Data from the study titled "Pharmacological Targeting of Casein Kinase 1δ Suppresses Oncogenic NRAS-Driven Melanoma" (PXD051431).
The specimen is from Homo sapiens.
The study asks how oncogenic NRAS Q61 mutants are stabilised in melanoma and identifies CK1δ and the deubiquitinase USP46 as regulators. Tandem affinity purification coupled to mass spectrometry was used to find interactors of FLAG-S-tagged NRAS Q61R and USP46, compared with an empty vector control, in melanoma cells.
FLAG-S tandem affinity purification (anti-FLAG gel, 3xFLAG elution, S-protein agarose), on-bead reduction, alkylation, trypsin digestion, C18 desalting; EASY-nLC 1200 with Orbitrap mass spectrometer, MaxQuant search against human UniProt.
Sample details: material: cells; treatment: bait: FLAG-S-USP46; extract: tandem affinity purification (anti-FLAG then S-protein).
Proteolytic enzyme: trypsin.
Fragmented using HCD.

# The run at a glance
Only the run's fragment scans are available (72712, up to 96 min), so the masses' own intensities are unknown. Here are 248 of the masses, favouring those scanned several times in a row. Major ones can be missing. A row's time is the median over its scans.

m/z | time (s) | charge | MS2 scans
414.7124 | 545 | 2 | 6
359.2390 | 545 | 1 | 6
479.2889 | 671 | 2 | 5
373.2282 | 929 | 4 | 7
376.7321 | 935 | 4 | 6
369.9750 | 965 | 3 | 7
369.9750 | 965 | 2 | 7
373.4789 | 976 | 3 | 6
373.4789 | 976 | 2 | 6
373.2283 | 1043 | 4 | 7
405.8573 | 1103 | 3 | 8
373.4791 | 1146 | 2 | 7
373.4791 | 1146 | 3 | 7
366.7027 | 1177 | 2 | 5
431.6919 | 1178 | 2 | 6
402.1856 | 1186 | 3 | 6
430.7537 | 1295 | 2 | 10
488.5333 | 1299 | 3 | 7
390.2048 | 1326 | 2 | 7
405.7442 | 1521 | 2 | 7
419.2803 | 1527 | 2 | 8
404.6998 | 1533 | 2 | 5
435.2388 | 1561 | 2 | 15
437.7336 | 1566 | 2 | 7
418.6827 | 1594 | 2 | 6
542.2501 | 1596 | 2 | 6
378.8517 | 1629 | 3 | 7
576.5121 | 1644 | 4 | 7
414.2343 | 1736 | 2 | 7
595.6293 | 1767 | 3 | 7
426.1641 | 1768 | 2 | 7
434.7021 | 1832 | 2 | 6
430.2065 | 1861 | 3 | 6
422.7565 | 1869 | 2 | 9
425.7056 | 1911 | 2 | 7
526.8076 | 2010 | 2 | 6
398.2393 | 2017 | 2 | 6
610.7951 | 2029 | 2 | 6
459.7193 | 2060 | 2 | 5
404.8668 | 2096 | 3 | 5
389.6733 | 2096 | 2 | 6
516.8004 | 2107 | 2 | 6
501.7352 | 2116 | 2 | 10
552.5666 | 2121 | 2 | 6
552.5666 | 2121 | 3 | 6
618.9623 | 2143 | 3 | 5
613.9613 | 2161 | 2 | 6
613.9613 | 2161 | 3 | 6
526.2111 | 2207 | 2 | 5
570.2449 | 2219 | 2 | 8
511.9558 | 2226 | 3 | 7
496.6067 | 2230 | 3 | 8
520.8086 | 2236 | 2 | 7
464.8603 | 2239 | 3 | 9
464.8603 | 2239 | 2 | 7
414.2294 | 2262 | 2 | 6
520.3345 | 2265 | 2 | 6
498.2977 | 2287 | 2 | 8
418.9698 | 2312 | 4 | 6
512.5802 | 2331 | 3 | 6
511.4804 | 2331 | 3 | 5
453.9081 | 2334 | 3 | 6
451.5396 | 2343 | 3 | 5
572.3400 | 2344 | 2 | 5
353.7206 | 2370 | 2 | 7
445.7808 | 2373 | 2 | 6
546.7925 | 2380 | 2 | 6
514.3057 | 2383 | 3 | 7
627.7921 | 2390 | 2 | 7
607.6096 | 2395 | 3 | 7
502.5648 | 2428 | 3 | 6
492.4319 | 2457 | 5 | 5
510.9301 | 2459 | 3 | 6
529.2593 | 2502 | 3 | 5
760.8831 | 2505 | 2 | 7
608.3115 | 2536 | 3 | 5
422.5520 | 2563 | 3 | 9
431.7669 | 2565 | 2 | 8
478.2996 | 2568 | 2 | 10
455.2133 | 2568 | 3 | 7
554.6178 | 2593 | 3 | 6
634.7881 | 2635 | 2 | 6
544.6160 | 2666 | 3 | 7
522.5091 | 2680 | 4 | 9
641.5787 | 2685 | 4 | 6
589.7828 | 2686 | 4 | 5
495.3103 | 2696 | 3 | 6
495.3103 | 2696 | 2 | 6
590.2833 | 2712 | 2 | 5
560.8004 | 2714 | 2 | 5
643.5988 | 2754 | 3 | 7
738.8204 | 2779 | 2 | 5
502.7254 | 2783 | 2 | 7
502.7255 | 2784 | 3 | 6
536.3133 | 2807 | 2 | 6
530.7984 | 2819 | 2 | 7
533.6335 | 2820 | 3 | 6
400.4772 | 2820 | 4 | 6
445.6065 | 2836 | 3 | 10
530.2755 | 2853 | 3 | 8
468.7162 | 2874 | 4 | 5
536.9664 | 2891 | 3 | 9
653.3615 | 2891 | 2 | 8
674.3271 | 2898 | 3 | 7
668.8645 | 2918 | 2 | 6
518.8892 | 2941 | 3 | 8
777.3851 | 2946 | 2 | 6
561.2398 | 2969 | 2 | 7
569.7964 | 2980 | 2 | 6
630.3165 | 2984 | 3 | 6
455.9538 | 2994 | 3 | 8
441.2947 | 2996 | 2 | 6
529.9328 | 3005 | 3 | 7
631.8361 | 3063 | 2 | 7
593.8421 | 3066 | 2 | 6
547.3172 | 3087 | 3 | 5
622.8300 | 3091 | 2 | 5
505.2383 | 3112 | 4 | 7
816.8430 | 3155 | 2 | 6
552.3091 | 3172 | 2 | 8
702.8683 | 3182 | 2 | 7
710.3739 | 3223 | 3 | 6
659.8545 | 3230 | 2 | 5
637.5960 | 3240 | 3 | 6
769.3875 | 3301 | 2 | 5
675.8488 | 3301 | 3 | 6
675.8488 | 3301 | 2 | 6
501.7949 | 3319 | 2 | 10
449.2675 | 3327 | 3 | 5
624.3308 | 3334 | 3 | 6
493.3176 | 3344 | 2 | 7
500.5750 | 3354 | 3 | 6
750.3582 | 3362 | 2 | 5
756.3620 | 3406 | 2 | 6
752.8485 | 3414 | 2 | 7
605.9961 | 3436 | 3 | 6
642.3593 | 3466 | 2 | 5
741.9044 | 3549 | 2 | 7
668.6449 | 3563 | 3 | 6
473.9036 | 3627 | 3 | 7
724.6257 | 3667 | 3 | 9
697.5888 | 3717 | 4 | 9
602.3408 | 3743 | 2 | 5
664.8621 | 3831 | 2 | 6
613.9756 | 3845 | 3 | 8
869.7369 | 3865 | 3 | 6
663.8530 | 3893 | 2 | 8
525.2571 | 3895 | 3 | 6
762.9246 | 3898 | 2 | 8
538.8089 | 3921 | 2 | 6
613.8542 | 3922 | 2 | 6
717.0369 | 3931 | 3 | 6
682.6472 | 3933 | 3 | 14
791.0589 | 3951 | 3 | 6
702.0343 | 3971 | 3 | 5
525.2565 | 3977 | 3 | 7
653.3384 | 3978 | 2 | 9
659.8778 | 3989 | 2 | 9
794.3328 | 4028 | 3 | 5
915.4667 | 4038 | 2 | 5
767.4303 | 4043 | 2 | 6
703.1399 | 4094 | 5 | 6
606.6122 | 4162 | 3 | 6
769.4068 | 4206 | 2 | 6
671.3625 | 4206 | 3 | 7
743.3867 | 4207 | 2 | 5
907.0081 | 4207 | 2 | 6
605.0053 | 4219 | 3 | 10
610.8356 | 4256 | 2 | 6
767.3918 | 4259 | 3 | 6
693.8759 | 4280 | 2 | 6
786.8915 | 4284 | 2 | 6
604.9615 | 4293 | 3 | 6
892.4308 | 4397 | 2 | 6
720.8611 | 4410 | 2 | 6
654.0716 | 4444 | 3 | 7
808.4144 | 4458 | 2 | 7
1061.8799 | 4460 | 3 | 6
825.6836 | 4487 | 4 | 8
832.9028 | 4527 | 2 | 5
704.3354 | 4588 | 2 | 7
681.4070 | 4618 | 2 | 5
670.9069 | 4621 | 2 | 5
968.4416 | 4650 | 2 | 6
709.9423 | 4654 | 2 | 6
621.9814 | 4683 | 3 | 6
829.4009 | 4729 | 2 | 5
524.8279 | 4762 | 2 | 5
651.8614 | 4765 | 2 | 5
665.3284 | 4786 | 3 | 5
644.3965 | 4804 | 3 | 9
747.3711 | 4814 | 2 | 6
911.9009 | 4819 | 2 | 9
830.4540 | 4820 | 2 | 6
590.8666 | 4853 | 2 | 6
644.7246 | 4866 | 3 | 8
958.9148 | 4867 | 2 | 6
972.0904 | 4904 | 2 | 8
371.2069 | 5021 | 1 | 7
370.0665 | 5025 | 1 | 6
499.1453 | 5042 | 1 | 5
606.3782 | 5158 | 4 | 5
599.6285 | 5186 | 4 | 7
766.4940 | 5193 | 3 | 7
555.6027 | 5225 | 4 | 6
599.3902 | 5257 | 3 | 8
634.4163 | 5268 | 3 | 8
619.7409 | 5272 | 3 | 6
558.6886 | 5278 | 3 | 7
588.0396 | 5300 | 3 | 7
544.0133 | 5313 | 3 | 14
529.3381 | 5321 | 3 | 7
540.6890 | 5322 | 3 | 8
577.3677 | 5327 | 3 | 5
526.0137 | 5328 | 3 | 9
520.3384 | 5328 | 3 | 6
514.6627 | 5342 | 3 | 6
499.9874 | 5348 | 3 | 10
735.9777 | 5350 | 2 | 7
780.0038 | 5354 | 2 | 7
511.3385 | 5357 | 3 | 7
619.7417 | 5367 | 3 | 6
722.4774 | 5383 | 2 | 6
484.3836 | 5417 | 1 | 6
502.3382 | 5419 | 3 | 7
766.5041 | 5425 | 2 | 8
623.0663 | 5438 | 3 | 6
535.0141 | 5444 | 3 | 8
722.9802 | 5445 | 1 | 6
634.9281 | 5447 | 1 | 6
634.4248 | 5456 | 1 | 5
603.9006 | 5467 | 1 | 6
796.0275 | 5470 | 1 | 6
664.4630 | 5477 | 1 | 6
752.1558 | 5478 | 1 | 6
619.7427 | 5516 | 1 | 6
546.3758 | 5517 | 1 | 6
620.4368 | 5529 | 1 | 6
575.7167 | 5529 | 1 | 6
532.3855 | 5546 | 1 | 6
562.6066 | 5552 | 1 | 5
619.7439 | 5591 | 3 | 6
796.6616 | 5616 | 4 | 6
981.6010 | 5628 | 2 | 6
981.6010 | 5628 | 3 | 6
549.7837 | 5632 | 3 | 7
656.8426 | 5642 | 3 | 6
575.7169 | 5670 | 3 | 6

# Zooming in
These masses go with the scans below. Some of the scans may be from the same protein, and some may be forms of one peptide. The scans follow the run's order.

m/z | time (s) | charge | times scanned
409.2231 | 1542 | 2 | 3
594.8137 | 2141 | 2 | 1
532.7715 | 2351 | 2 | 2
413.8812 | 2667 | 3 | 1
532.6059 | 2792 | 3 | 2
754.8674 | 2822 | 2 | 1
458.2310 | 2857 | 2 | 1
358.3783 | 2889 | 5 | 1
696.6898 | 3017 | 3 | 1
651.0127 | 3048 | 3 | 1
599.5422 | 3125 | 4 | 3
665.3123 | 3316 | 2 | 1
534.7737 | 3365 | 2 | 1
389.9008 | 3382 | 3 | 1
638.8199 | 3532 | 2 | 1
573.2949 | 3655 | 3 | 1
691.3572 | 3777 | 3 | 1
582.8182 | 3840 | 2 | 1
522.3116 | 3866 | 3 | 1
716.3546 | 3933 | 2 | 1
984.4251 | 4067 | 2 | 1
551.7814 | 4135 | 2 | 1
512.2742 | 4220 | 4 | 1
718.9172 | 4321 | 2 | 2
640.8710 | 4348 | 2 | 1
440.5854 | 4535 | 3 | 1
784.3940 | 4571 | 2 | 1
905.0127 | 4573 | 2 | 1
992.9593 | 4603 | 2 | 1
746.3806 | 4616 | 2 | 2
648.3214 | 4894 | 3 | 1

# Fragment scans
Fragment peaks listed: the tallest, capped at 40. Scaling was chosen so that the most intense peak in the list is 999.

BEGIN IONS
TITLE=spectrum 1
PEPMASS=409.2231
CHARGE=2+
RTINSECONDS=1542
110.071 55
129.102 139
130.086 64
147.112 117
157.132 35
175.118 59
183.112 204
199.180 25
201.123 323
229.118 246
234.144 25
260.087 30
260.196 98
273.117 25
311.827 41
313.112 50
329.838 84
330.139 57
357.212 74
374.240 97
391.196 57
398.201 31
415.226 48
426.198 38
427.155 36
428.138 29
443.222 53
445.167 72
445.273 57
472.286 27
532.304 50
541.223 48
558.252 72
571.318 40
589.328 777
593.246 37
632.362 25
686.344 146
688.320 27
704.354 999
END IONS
Ions assigned: 147.112 (y1+), 260.196 (y2+), 374.240 (y3+), 445.273 (y4+), 532.304 (y5+), 589.328 (y6+), 704.354 (y7+), 229.118 (b2+), 558.252 (b6+), 129.102 (y1-H2O+), 130.086 (y1-NH3+), 357.212 (y3-NH3+), 571.318 (y6-H2O+), 686.344 (y7-H2O+), 426.198 (b5-H2O+), 541.223 (b6-NH3+), 201.123 (a2+), 260.087 (int DGS), 273.117 (int SAN), 330.139 (int GSAN)
Putative IDs:
1. IDGSANLK, near certain
Source protein: Sodium/potassium-transporting ATPase subunit beta-3 (ATP1B3, P54709)

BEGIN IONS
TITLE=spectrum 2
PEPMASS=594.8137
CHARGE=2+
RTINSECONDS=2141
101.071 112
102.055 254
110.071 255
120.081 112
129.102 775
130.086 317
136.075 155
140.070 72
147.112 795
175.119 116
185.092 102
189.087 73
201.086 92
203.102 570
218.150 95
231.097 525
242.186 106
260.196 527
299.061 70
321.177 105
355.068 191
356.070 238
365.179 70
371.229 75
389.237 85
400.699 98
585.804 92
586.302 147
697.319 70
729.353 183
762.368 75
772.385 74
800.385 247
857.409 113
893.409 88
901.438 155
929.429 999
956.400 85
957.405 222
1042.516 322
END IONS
Ions assigned: 147.112 (y1+), 260.196 (y2+), 389.237 (y3+), 729.353 (b6+), 365.179 (b6++), 800.385 (b7+), 400.699 (b7++), 929.429 (b8+), 1042.516 (b9+), 129.102 (y1-H2O+), 130.086 (y1-NH3+), 242.186 (y2-H2O+), 371.229 (y3-H2O+), 901.438 (a8+), 585.804 (p-H2O++), 586.302 (p-NH3++), 201.086 (int AE), 203.102 (int ET-CO), 231.097 (int ET), 102.055 (immonium E)
Putative IDs:
1. RDNETLAELK, likely
Source protein: Tropomodulin-3 (TMOD3, Q9NYL9), if the peptide is right

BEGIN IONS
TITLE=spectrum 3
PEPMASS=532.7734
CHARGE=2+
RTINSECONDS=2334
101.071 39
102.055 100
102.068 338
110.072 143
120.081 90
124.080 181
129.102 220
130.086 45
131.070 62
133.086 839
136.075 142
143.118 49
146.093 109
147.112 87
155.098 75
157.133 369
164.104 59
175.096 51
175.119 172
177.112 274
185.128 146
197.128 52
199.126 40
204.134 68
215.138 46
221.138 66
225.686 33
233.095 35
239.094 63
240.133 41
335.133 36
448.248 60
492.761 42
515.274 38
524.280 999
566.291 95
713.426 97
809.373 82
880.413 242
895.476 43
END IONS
Ions assigned: 175.119 (y1+), 566.291 (y4+), 809.373 (y6+), 880.413 (y7+), 185.128 (b2+), 157.133 (a2+), 102.055 (immonium E), 136.075 (immonium Y)
Putative IDs:
1. AIANEYEVR, near certain
Source protein: Protein FAM98A (FAM98A, Q8NCA5)

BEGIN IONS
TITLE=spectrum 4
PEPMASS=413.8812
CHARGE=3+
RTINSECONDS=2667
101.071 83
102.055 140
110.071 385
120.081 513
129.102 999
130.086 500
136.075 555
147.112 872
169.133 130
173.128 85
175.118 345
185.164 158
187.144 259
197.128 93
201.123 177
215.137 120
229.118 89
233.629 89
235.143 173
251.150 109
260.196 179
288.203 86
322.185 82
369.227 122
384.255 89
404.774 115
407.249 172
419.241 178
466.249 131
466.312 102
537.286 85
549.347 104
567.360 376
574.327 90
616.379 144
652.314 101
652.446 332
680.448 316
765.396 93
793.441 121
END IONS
Ions assigned: 147.112 (y1+), 793.441 (y6+), 229.118 (b2+), 129.102 (y1-H2O+), 130.086 (y1-NH3+), 201.123 (a2+), 102.055 (immonium E), 120.081 (immonium F)
Putative IDs:
1. LDAM(ox)LEEFKK, very likely
Source protein: Metal transporter CNNM4 (CNNM4, Q6P4Q7) (or a close relative)

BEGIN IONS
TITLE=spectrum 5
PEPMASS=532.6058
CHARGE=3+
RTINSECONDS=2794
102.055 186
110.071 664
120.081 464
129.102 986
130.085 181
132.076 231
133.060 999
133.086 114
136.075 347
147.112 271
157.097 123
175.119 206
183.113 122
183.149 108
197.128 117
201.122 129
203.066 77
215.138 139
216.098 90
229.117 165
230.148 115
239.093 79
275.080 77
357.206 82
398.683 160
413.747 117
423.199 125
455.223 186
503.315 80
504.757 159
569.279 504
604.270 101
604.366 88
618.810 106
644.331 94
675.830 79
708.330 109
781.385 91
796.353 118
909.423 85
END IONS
Ions assigned: 133.060 (y1+), 230.148 (b2+), 796.353 (b7+), 398.683 (b7++), 455.223 (b8++), 504.757 (b9++), 569.279 (b10++), 618.810 (b11++), 675.830 (b12++), 229.117 (y2-NH3+), 102.055 (immonium E), 110.071 (immonium H)
Putative IDs:
1. TKENDAHLVEVNLN, near certain
Source protein: Tropomodulin-3 (TMOD3, Q9NYL9)

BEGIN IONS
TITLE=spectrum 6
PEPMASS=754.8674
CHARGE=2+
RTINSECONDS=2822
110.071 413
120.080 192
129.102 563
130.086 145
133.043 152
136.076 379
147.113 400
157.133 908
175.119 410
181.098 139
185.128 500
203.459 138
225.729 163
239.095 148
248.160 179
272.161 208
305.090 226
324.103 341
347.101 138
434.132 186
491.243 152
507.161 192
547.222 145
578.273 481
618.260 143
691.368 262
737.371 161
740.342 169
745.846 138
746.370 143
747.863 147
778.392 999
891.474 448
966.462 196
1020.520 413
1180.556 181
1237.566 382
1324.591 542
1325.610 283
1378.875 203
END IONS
Ions assigned: 147.113 (y1+), 248.160 (y2+), 491.243 (y4+), 578.273 (y5+), 691.368 (y6+), 778.392 (y7+), 891.474 (y8+), 1020.520 (y9+), 1180.556 (y10+), 1237.566 (y11+), 1324.591 (y12+), 185.128 (b2+), 272.161 (b3+), 618.260 (b6+), 129.102 (y1-H2O+), 130.086 (y1-NH3+), 157.133 (a2+), 305.090 (int SGC(cam)), 347.101 (int GC(cam)E), 434.132 (int SGC(cam)E), 133.043 (immonium C(cam))
Putative IDs:
1. ALSGC(cam)EISISNETK, near certain
Source protein: Dolichyl-diphosphooligosaccharide--protein glycosyltransferase subunit 2 (RPN2, P04844)

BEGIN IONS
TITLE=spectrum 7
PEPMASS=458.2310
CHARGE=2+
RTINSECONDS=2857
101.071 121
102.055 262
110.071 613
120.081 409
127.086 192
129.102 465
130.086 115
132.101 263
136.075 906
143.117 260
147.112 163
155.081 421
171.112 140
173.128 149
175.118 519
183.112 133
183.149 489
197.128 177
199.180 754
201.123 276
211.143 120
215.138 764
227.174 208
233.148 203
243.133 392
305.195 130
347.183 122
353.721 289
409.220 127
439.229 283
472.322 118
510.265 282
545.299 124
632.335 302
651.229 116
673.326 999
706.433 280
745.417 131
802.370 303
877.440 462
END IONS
Ions assigned: 175.118 (y1+), 409.220 (y3+), 510.265 (y4+), 673.326 (y5+), 802.370 (y6+), 243.133 (b2+), 215.138 (a2+), 102.055 (immonium E), 120.081 (immonium F), 136.075 (immonium Y)
Putative IDs:
1. LEYTFSR, near certain
Source protein: Sodium/potassium-transporting ATPase subunit beta-3 (ATP1B3, P54709)

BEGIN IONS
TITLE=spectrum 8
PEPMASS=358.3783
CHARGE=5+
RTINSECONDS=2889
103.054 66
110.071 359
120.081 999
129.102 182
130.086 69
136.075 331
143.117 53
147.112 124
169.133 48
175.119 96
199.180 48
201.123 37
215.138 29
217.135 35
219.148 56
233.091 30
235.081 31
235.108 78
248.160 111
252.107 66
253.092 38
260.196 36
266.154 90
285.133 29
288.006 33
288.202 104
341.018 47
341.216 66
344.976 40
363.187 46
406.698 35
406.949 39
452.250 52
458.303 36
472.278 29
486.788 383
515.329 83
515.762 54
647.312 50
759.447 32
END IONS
Ions assigned: 147.112 (y1+), 248.160 (y2+), 363.187 (y3+), 647.312 (y5+), 515.762 (y8++), 129.102 (y1-H2O+), 130.086 (y1-NH3+), 252.107 (int NH), 253.092 (int HD), 285.133 (int HF), 110.071 (immonium H), 120.081 (immonium F), 136.075 (immonium Y)
Putative IDs:
1. FYNHPVHFVFHDTK, very likely
Source protein: Metal transporter CNNM4 (CNNM4, Q6P4Q7)

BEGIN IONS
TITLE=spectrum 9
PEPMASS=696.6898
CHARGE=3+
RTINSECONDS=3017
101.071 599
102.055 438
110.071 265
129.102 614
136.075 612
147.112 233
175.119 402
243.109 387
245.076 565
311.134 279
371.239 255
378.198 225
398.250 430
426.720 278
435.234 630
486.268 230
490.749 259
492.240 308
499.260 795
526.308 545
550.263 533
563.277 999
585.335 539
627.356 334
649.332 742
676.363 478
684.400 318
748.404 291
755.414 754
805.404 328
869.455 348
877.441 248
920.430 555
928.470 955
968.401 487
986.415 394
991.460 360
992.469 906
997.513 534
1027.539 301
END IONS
Ions assigned: 175.119 (y1+), 435.234 (y3+), 550.263 (y4+), 649.332 (y5+), 748.404 (y6+), 877.441 (y7+), 992.469 (y8+), 398.250 (b3+), 526.308 (b4+), 627.356 (b5+), 755.414 (b6+), 869.455 (b7+), 997.513 (b8+), 499.260 (b8++), 371.239 (y3-CH4SO+), 486.268 (y4-CH4SO+), 585.335 (y5-CH4SO+), 684.400 (y6-CH4SO+), 928.470 (y8-CH4SO+), 1027.539 (y9-CH4SO+), 426.720 (b7-NH3++), 490.749 (b8-NH3++), 243.109 (int QN), 245.076 (int DE), 101.071 (immonium Q), 102.055 (immonium E)
Putative IDs:
1. RLQQTQNQVDEVVDIM(ox)R, near certain
Source protein: Vesicle-associated membrane protein 3 (VAMP3, Q15836)

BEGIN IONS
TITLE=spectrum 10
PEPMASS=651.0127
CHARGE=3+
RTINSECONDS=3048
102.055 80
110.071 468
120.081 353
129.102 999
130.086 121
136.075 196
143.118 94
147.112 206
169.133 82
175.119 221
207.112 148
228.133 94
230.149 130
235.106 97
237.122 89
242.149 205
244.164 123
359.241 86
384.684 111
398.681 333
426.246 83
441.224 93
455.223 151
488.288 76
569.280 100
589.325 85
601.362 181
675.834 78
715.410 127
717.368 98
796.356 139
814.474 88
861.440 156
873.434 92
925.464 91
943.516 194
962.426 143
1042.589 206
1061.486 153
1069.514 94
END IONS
Relative to scan 5, the neutral mass is about 355.22 Da heavier. Recurring here: that scan's b2+, b7+, b7++, b8++, b10++ and b12++. Moved by the same mass: that scan's y1+ to 488.288 (y4+ here).
Ions assigned: 147.112 (y1+), 488.288 (y4+), 601.362 (y5+), 715.410 (y6+), 814.474 (y7+), 943.516 (y8+), 1042.589 (y9+), 861.440 (y15++), 230.149 (b2+), 237.122 (b4++), 796.356 (b7+), 398.681 (b7++), 455.223 (b8++), 569.280 (b10++), 675.834 (b12++), 129.102 (y1-H2O+), 130.086 (y1-NH3+), 228.133 (int NL), 102.055 (immonium E), 110.071 (immonium H)
Putative IDs:
1. TKENDAHLVEVNLNNIK, near certain
Source protein: Tropomodulin-3 (TMOD3, Q9NYL9)

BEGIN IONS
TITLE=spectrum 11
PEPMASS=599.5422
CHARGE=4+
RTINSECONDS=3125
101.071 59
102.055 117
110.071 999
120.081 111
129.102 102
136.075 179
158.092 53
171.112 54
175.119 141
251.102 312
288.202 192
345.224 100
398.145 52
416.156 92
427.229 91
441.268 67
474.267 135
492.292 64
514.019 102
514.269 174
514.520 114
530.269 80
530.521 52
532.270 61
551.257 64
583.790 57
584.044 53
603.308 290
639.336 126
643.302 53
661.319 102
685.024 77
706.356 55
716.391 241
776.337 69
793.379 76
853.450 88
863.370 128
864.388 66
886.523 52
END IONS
Ions assigned: 175.119 (y1+), 345.224 (y3+), 474.267 (y4+), 603.308 (y5+), 716.391 (y6+), 853.450 (y7+), 427.229 (y7++), 706.356 (y17+++), 416.156 (b3+), 643.302 (b10++), 158.092 (y1-NH3+), 398.145 (b3-H2O+), 251.102 (a2+), 171.112 (int LG), 101.071 (immonium Q), 102.055 (immonium E), 110.071 (immonium H), 136.075 (immonium Y)
Putative IDs:
1. DYHM(ox)ERPLLNQEHLEELGR, near certain
Source protein: Solute carrier family 26 member 6 (SLC26A6, Q9BXS9)

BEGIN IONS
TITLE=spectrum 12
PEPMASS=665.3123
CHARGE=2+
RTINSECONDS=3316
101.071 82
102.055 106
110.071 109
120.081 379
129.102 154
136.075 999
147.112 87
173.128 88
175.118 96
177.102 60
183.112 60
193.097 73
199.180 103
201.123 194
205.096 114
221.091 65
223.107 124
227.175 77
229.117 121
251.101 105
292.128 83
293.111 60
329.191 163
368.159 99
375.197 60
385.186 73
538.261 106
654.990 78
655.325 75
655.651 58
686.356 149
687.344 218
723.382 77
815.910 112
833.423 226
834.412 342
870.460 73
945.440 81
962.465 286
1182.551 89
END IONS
Ions assigned: 175.118 (y1+), 329.191 (y3+), 687.344 (y6+), 834.412 (y7+), 962.465 (y8+), 1182.551 (y10+), 205.096 (b2+), 368.159 (b3+), 945.440 (y8-NH3+), 177.102 (a2+), 193.097 (int GY-CO), 221.091 (int GY), 292.128 (int YQ), 101.071 (immonium Q), 120.081 (immonium F), 136.075 (immonium Y)
Putative IDs:
1. FGYQFTQQ(deam)GPR, toss-up
2. FGYQFTQ(deam)QGPR, long shot
3. FGYQ(deam)FTQQGPR, long shot
These differ only in where the modification sits.
Source protein: Tropomodulin-3 (TMOD3, Q9NYL9)

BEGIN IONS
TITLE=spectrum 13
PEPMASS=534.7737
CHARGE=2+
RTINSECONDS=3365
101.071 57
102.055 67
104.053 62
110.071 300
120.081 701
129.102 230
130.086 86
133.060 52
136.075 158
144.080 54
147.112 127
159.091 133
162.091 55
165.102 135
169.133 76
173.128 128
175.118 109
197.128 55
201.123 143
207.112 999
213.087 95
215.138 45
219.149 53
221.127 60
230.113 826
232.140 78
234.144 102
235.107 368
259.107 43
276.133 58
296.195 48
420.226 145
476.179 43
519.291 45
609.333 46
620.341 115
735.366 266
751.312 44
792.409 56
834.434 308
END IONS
Ions assigned: 147.112 (y1+), 420.226 (y3+), 519.291 (y4+), 620.341 (y5+), 735.366 (y6+), 834.434 (y7+), 235.107 (b2+), 129.102 (y1-H2O+), 130.086 (y1-NH3+), 207.112 (a2+), 173.128 (int TV-CO), 201.123 (int TV), 476.179 (int DTVC(cam)), 120.081 (immonium F)
Putative IDs:
1. SFVDTVC(cam)LK, near certain
Source protein: Solute carrier family 26 member 6 (SLC26A6, Q9BXS9)

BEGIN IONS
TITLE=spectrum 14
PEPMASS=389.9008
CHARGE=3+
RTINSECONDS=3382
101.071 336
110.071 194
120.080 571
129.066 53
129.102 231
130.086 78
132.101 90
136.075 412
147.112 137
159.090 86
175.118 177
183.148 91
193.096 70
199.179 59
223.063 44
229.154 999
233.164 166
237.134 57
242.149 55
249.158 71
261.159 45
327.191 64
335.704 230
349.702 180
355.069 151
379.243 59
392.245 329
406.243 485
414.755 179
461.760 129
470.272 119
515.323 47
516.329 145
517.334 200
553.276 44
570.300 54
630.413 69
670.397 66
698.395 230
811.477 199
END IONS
Ions assigned: 132.101 (y1+), 229.154 (y2+), 379.243 (b3+), 698.395 (b6+), 349.702 (b6++), 811.477 (b7+), 406.243 (b7++), 470.272 (b8++), 461.760 (b8-NH3++), 670.397 (a6+), 237.134 (int HV), 242.149 (int LQ), 101.071 (immonium Q), 110.071 (immonium H), 136.075 (immonium Y)
Putative IDs:
1. KLHVGYLQPL, near certain
Source protein: Sodium/potassium-transporting ATPase subunit beta-3 (ATP1B3, P54709)

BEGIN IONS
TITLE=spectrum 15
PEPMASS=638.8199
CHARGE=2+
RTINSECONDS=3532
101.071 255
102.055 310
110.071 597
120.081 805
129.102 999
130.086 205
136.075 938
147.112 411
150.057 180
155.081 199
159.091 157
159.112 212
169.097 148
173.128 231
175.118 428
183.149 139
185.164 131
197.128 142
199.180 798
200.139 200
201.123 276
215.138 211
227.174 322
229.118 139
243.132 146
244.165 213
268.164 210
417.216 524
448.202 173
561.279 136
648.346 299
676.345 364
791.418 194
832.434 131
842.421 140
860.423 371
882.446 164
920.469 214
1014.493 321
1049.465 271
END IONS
Ions assigned: 150.057 (y1+), 417.216 (y4+), 676.345 (b5+), 860.423 (b7+), 1014.493 (b9+), 842.421 (b7-H2O+), 648.346 (a5+), 832.434 (a7+), 268.164 (int PGL), 101.071 (immonium Q), 136.075 (immonium Y)
Putative IDs:
1. YRDQIPSPGLM, likely
Source protein: Sodium/potassium-transporting ATPase subunit beta-3 (ATP1B3, P54709), if the peptide is right

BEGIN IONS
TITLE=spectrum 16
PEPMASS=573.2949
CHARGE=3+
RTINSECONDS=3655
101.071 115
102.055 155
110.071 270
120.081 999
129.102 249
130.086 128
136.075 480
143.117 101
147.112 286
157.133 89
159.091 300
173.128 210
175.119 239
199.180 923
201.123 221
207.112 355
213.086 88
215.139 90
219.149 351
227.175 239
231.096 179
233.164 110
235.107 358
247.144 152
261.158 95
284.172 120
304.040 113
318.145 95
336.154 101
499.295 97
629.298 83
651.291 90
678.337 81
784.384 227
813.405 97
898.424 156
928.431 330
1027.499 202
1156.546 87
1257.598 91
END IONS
Ions assigned: 147.112 (y1+), 284.172 (y2+), 813.405 (y7+), 928.431 (y8+), 1027.499 (y9+), 1156.546 (y10+), 1257.598 (y11+), 629.298 (y11++), 227.175 (b2+), 129.102 (y1-H2O+), 130.086 (y1-NH3+), 199.180 (a2+), 173.128 (int IS-CO), 201.123 (int IS), 207.112 (int SF-CO), 213.086 (int TE-H2O), 215.139 (int TL), 231.096 (int TE), 235.107 (int SF), 318.145 (int SFT-H2O), 336.154 (int SFT), 102.055 (immonium E), 110.071 (immonium H), 120.081 (immonium F)
Putative IDs:
1. LISFTEVDDAETLHK, near certain
Source protein: Metal transporter CNNM4 (CNNM4, Q6P4Q7)

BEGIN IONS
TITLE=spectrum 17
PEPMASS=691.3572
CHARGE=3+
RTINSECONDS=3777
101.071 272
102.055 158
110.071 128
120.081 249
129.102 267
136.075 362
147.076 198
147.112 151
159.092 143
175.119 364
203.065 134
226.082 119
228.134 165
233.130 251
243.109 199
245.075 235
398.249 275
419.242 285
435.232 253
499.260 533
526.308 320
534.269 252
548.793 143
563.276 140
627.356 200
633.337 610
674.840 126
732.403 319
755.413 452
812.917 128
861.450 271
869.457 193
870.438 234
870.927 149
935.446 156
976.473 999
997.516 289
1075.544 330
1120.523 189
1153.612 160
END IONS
Relative to scan 9, this peptide measures about 16.00 Da lighter. The peaks in common include that scan's b3+, b4+, b5+, b6+, b7+, b8+, b8++ and y1+. Moved by the same mass: scan 9's y3+ to 419.242, y4+ to 534.269, y5+ to 633.337, y6+ to 732.403, y7+ to 861.450.
Ions assigned: 175.119 (y1+), 419.242 (y3+), 534.269 (y4+), 633.337 (y5+), 732.403 (y6+), 861.450 (y7+), 976.473 (y8+), 1075.544 (y9+), 398.249 (b3+), 526.308 (b4+), 627.356 (b5+), 755.413 (b6+), 869.457 (b7+), 435.232 (b7++), 997.516 (b8+), 499.260 (b8++), 548.793 (b9++), 228.134 (int QV), 243.109 (int QN), 245.075 (int DE), 101.071 (immonium Q), 102.055 (immonium E)
Putative IDs:
1. RLQQTQNQVDEVVDIMR, near certain
Source protein: Vesicle-associated membrane protein 3 (VAMP3, Q15836)

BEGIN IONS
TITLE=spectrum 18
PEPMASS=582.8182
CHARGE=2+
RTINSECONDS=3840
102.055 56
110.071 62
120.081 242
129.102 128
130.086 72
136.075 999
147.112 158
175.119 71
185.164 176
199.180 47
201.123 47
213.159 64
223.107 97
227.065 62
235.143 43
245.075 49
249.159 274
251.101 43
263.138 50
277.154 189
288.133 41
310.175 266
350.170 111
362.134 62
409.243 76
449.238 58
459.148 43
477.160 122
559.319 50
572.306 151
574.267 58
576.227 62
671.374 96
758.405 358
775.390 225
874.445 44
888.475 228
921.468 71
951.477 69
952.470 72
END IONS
Ions assigned: 175.119 (y1+), 559.319 (y5+), 775.390 (y7+), 888.475 (y8+), 277.154 (b2+), 249.159 (a2+), 102.055 (immonium E), 136.075 (immonium Y)
Putative IDs:
1. YLISELEAAR, likely
Source protein: Protein FAM98A (FAM98A, Q8NCA5), if the peptide is right

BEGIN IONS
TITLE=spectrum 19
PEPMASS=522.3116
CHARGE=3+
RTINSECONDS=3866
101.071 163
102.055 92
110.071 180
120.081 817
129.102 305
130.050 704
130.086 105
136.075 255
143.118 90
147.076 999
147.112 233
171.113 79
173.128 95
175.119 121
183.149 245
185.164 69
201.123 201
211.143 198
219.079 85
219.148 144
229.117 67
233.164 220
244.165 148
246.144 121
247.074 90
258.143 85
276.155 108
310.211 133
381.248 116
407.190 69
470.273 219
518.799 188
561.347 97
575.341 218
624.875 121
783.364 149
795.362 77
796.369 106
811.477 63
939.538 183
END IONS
Ions assigned: 147.076 (y1+), 246.144 (y2+), 811.477 (b7+), 939.538 (b8+), 470.273 (b8++), 518.799 (b9++), 575.341 (b10++), 624.875 (b11++), 130.050 (y1-NH3+), 229.117 (y2-NH3+), 143.118 (int VA-CO), 171.113 (int VA), 183.149 (int PL-CO), 211.143 (int PL), 310.211 (int PLV), 381.248 (int PLVA), 101.071 (immonium Q), 110.071 (immonium H), 136.075 (immonium Y)
Putative IDs:
1. KLHVGYLQPLVAVQ, near certain
Source protein: Sodium/potassium-transporting ATPase subunit beta-3 (ATP1B3, P54709)

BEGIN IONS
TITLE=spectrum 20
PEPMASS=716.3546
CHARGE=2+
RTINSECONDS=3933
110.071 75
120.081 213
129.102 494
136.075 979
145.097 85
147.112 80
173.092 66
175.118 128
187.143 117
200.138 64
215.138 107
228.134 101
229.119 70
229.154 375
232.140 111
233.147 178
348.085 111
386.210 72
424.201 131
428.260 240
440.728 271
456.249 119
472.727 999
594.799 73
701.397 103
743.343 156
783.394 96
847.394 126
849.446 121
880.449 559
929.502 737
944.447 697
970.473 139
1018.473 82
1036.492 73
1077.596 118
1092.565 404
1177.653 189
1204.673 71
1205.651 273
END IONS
Ions assigned: 233.147 (y2+), 1036.492 (b10+), 215.138 (y2-H2O+), 1018.473 (b10-H2O+), 120.081 (immonium F), 136.075 (immonium Y)
Putative IDs:
1. KIEFDSASGTYTL, toss-up
Source protein: Dolichyl-diphosphooligosaccharide--protein glycosyltransferase subunit 2 (RPN2, P04844), if the peptide is right

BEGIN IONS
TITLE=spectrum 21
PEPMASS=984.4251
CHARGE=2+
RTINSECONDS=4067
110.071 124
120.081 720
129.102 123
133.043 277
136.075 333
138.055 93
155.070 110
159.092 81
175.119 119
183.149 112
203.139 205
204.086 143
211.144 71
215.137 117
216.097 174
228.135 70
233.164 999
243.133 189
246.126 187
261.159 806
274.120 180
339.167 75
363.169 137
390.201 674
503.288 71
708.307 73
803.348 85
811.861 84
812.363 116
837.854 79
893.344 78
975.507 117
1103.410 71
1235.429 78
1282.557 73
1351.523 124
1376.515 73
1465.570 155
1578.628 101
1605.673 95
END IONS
Ions assigned: 203.139 (y2+), 363.169 (y3+), 893.344 (y7+), 1351.523 (y11+), 1465.570 (y12+), 1578.628 (y13+), 261.159 (b2+), 390.201 (b3+), 503.288 (b4+), 1605.673 (b13+), 803.348 (b13++), 233.164 (a2+), 215.137 (int LE-CO), 228.135 (int LN), 243.133 (int LE), 246.126 (int C(cam)L-CO), 274.120 (int C(cam)L), 110.071 (immonium H), 120.081 (immonium F), 133.043 (immonium C(cam)), 136.075 (immonium Y)
Putative IDs:
1. FLELNSEQNHDDYC(cam)LA, very likely
Source protein: Disintegrin and metalloproteinase domain-containing protein 10 (ADAM10, O14672)

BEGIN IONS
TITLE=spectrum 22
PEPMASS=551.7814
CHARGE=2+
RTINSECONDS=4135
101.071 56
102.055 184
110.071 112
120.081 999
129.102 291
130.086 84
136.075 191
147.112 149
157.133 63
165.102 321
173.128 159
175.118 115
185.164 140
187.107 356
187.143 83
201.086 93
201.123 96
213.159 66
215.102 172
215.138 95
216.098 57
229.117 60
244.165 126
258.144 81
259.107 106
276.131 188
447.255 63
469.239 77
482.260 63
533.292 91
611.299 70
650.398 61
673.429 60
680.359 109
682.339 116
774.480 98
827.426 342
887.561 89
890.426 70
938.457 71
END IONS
Ions assigned: 147.112 (y1+), 533.292 (y5+), 680.359 (y6+), 827.426 (y7+), 276.131 (b2+), 129.102 (y1-H2O+), 130.086 (y1-NH3+), 258.144 (y2-H2O+), 469.239 (y8-H2O++), 259.107 (b2-NH3+), 101.071 (immonium Q), 102.055 (immonium E), 120.081 (immonium F)
Putative IDs:
1. FQFFSGIEK, near certain
Source protein: Protein FAM98A (FAM98A, Q8NCA5)

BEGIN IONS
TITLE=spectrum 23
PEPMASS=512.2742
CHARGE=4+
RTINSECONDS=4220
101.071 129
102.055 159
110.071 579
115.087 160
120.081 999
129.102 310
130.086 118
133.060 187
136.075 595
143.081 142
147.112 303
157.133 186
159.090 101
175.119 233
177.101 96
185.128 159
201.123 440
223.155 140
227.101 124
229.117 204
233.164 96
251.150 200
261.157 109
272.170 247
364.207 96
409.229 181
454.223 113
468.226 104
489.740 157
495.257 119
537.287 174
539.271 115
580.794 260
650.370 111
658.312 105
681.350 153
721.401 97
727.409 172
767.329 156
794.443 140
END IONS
Ions assigned: 175.119 (y1+), 272.170 (y2+), 409.229 (y3+), 537.287 (y4+), 650.370 (y5+), 721.401 (y6+), 251.150 (b2+), 454.223 (b8++), 489.740 (b9++), 539.271 (b10++), 580.794 (b11-H2O++), 223.155 (a2+), 157.133 (int AL-CO), 185.128 (int AL), 201.123 (int VT), 233.164 (int LF-CO), 261.157 (int LF), 101.071 (immonium Q), 110.071 (immonium H), 120.081 (immonium F)
Putative IDs:
1. HLFASVHDAVTFALQHPR, near certain
Source protein: Solute carrier family 26 member 6 (SLC26A6, Q9BXS9)

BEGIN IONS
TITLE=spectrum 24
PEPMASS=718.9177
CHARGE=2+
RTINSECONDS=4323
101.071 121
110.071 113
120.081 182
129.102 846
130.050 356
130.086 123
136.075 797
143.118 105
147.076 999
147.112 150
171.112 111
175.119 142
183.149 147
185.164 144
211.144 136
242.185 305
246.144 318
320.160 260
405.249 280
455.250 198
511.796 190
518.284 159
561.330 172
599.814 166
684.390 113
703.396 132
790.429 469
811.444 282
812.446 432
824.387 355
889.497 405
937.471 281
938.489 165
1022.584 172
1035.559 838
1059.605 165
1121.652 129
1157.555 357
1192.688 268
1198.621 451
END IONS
Ions assigned: 147.076 (y1+), 246.144 (y2+), 811.444 (b7+), 130.050 (y1-NH3+), 320.160 (int VGY), 101.071 (immonium Q), 110.071 (immonium H), 136.075 (immonium Y)
Putative IDs:
1. LHVGYLQPLVAVQ, toss-up
Source protein: Sodium/potassium-transporting ATPase subunit beta-3 (ATP1B3, P54709), if the peptide is right

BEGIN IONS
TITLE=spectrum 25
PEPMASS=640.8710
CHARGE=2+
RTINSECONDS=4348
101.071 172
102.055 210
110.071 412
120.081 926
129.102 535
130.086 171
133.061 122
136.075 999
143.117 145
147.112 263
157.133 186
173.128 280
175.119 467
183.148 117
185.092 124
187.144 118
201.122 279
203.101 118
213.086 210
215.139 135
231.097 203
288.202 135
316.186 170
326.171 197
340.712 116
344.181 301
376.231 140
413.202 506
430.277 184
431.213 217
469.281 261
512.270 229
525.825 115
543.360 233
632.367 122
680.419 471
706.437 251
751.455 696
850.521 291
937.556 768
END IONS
Ions assigned: 175.119 (y1+), 430.277 (y4+), 543.360 (y5+), 680.419 (y6+), 340.712 (y6++), 751.455 (y7+), 376.231 (y7++), 850.521 (y8+), 937.556 (y9+), 469.281 (y9++), 525.825 (y10++), 231.097 (b2+), 344.181 (b3+), 431.213 (b4+), 213.086 (b2-H2O+), 326.171 (b3-H2O+), 413.202 (b4-H2O+), 512.270 (b5-H2O+), 102.055 (a1+), 203.101 (a2+), 316.186 (a3+), 173.128 (int IS-CO), 187.144 (int TI-CO), 201.122 (int IS), 215.139 (int TI), 110.071 (immonium H)
Putative IDs:
1. (fo)-TTISVAHLLAAR, very likely
Source protein: Protein FAM98A (FAM98A, Q8NCA5)

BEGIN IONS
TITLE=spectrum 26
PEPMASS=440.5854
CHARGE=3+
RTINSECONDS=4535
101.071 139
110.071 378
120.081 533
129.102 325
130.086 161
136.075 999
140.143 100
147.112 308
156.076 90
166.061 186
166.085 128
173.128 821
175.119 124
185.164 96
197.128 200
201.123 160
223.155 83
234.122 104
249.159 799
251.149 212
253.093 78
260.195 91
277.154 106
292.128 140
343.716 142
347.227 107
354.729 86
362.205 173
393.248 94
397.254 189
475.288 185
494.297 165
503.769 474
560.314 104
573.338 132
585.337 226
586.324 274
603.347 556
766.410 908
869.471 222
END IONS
Ions assigned: 147.112 (y1+), 260.195 (y2+), 347.227 (y3+), 494.297 (y4+), 869.471 (y7+), 503.769 (y8++), 560.314 (y9++), 201.123 (b2+), 129.102 (y1-H2O+), 130.086 (y1-NH3+), 173.128 (a2+), 110.071 (immonium H), 120.081 (immonium F)
Putative IDs:
1. TVIHDFLFSLK, near certain
Source protein: FAS-associated factor 2 (FAF2, Q96CS3)

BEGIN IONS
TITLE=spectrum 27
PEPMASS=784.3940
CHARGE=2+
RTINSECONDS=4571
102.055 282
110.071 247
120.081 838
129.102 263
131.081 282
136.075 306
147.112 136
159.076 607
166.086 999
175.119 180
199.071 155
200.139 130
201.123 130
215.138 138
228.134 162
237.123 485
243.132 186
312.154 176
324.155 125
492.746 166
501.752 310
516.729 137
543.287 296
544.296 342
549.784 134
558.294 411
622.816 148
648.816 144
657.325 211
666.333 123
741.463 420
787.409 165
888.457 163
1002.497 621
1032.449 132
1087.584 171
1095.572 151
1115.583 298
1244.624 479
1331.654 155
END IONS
Ions assigned: 166.086 (y1+), 237.123 (y2+), 324.155 (y3+), 648.816 (y11++), 159.076 (b2+), 543.287 (b5+), 787.409 (b7+), 888.457 (b8+), 1002.497 (b9+), 501.752 (b9++), 1115.583 (b10+), 558.294 (b10++), 1244.624 (b11+), 622.816 (b11++), 1331.654 (b12+), 666.333 (b12++), 492.746 (b9-H2O++), 549.784 (b10-NH3++), 657.325 (b12-H2O++), 131.081 (a2+), 1087.584 (a10+), 200.139 (int NL-CO), 201.123 (int SL), 215.138 (int LE-CO), 228.134 (int NL), 243.132 (int LE), 102.055 (immonium E), 120.081 (immonium F)
Putative IDs:
1. ASLDRPFTNLESAF, near certain
Source protein: Dolichyl-diphosphooligosaccharide--protein glycosyltransferase subunit 2 (RPN2, P04844)

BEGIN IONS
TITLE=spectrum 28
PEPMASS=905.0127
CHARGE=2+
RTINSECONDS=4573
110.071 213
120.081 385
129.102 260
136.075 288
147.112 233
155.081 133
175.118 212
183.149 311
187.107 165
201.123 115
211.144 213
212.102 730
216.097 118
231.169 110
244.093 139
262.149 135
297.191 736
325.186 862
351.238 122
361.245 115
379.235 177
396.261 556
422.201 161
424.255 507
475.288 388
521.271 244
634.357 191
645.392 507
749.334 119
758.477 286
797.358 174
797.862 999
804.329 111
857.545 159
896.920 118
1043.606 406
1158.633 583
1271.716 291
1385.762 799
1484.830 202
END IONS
Ions assigned: 147.112 (y1+), 361.245 (y3+), 475.288 (y4+), 645.392 (y6+), 758.477 (y7+), 857.545 (y8+), 1043.606 (y10+), 1158.633 (y11+), 1271.716 (y12+), 1385.762 (y13+), 1484.830 (y14+), 212.102 (b3+), 325.186 (b4+), 424.255 (b5+), 129.102 (y1-H2O+), 521.271 (b6-NH3+), 634.357 (b7-NH3+), 297.191 (a4+), 396.261 (a5+), 155.081 (int GP), 183.149 (int PL-CO), 211.144 (int PL), 216.097 (int NT)
Putative IDs:
1. GGPLVNLDGEVIGINTLK, near certain
Source protein: Serine protease HTRA1 (HTRA1, Q92743) (or a close relative)

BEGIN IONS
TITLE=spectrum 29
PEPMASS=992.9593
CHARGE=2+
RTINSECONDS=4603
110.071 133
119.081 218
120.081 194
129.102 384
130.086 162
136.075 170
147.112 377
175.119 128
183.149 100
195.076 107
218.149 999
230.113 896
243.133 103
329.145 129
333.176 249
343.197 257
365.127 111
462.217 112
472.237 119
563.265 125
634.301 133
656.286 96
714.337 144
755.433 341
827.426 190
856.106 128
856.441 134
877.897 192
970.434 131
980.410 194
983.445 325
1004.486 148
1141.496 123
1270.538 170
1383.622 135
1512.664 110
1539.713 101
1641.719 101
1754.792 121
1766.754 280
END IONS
Ions assigned: nothing assigned
Putative IDs: unidentified

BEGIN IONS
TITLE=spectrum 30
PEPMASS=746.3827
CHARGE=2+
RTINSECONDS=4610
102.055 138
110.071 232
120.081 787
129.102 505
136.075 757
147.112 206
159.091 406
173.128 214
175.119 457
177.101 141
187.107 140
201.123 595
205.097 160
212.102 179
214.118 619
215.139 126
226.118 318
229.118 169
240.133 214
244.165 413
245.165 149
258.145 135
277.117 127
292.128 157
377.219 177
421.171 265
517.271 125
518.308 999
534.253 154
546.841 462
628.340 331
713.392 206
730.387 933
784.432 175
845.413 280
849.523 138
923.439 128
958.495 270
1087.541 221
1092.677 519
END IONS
Ions assigned: 175.119 (y1+), 518.308 (y4+), 730.387 (y6+), 845.413 (y7+), 958.495 (y8+), 1087.541 (y9+), 201.123 (b2+), 258.145 (b3+), 534.253 (b5+), 240.133 (b3-H2O+), 173.128 (a2+), 177.101 (int GF-CO), 205.097 (int GF), 229.118 (int LD), 277.117 (int FE), 292.128 (int SGF), 421.171 (int SGFE), 102.055 (immonium E), 120.081 (immonium F)
Putative IDs:
1. ISGFELDPDPFVR, near certain
Source protein: Sodium-dependent multivitamin transporter (SLC5A6, Q9Y289)

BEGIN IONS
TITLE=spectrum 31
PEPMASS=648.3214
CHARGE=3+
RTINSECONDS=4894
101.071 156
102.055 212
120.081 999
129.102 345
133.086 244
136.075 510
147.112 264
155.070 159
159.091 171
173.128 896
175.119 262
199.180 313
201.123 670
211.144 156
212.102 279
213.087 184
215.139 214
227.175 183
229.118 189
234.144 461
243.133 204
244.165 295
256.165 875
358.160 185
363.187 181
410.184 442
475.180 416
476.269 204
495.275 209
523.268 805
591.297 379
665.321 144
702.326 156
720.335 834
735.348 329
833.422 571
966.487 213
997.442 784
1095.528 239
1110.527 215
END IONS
Ions assigned: 147.112 (y1+), 234.144 (y2+), 363.187 (y3+), 476.269 (y4+), 591.297 (y5+), 720.335 (y6+), 833.422 (y7+), 410.184 (b3+), 523.268 (b4+), 735.348 (b6+), 997.442 (b8+), 1110.527 (b9+), 129.102 (y1-H2O+), 702.326 (y6-H2O+), 495.275 (a4+), 199.180 (int LL-CO), 201.123 (int DL-CO), 211.144 (int LP), 213.087 (int PD), 215.139 (int LE-CO), 227.175 (int LL), 229.118 (int DL), 243.133 (int LE), 358.160 (int LED), 475.180 (int PDFD), 102.055 (immonium E), 120.081 (immonium F)
Putative IDs:
1. (fo)-HLMLPDFDLLEDIESK, very likely
Source protein: X-ray repair cross-complementing protein 5 (XRCC5, P13010)

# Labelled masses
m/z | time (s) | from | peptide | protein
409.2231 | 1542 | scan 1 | IDGSANLK | ATP1B3
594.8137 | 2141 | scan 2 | RDNETLAELK (uncertain) | TMOD3, if the peptide is right
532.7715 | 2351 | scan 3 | AIANEYEVR | FAM98A
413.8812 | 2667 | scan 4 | LDAM(ox)LEEFKK | CNNM4 (or a close relative)
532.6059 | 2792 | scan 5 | TKENDAHLVEVNLN | TMOD3
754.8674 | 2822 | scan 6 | ALSGC(cam)EISISNETK | RPN2
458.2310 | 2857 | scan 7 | LEYTFSR | ATP1B3
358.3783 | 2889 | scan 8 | FYNHPVHFVFHDTK | CNNM4
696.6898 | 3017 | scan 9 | RLQQTQNQVDEVVDIM(ox)R | VAMP3
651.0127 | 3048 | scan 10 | TKENDAHLVEVNLNNIK | TMOD3
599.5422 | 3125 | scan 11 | DYHM(ox)ERPLLNQEHLEELGR | SLC26A6
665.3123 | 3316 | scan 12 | FGYQFTQQ(deam)GPR (site uncertain) | TMOD3
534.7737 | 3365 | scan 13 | SFVDTVC(cam)LK | SLC26A6
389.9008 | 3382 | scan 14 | KLHVGYLQPL | ATP1B3
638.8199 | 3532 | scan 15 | YRDQIPSPGLM (uncertain) | ATP1B3, if the peptide is right
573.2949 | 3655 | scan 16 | LISFTEVDDAETLHK | CNNM4
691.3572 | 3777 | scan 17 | RLQQTQNQVDEVVDIMR | VAMP3
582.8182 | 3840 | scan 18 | YLISELEAAR (uncertain) | FAM98A, if the peptide is right
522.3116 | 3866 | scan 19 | KLHVGYLQPLVAVQ | ATP1B3
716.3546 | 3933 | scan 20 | KIEFDSASGTYTL (uncertain) | RPN2, if the peptide is right
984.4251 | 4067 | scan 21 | FLELNSEQNHDDYC(cam)LA | ADAM10
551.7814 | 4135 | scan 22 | FQFFSGIEK | FAM98A
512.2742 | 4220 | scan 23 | HLFASVHDAVTFALQHPR | SLC26A6
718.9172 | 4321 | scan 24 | LHVGYLQPLVAVQ (only a guess) | ATP1B3, if the peptide is right
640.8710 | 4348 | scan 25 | (fo)-TTISVAHLLAAR | FAM98A
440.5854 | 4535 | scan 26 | TVIHDFLFSLK | FAF2
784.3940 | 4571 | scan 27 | ASLDRPFTNLESAF | RPN2
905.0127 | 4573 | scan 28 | GGPLVNLDGEVIGINTLK | HTRA1 (or a close relative)
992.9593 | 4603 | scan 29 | not assigned | -
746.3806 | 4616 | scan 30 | ISGFELDPDPFVR | SLC5A6
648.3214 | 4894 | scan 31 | (fo)-HLMLPDFDLLEDIESK | XRCC5

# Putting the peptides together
- Scans 1, 7, 14 and 19: 4 peptides of Sodium/potassium-transporting ATPase subunit beta-3 (ATP1B3, P54709). These scans cover residues 91-97, 221-234 and 252-259 of its 279 residues. Scans 15 and 24 may belong here too.
- Scans 3, 22 and 25: 3 peptides of Protein FAM98A (FAM98A, Q8NCA5). These scans cover residues 165-173, 210-218 and 261-272 of its 518 residues. Scan 18 may belong here too.
- Scans 4, 8 and 16: 3 peptides of Metal transporter CNNM4 (CNNM4, Q6P4Q7). These scans cover residues 90-104 and 444-467 of its 775 residues. 1 of the peptides could also come from a close relative.
- Scans 5, 10 and 12: 3 peptides of Tropomodulin-3 (TMOD3, Q9NYL9). These scans cover residues 193-209 and 318-328 of its 352 residues. Scan 2 may belong here too.
- Scans 6 and 27: 2 peptides of Dolichyl-diphosphooligosaccharide--protein glycosyltransferase subunit 2 (RPN2, P04844). These scans cover residues 39-52 and 96-109 of its 631 residues. Scan 20 may belong here too.
- Scans 11, 13 and 23: 3 peptides of Solute carrier family 26 member 6 (SLC26A6, Q9BXS9). These scans cover residues 28-46, 679-687 and 730-747 of its 759 residues.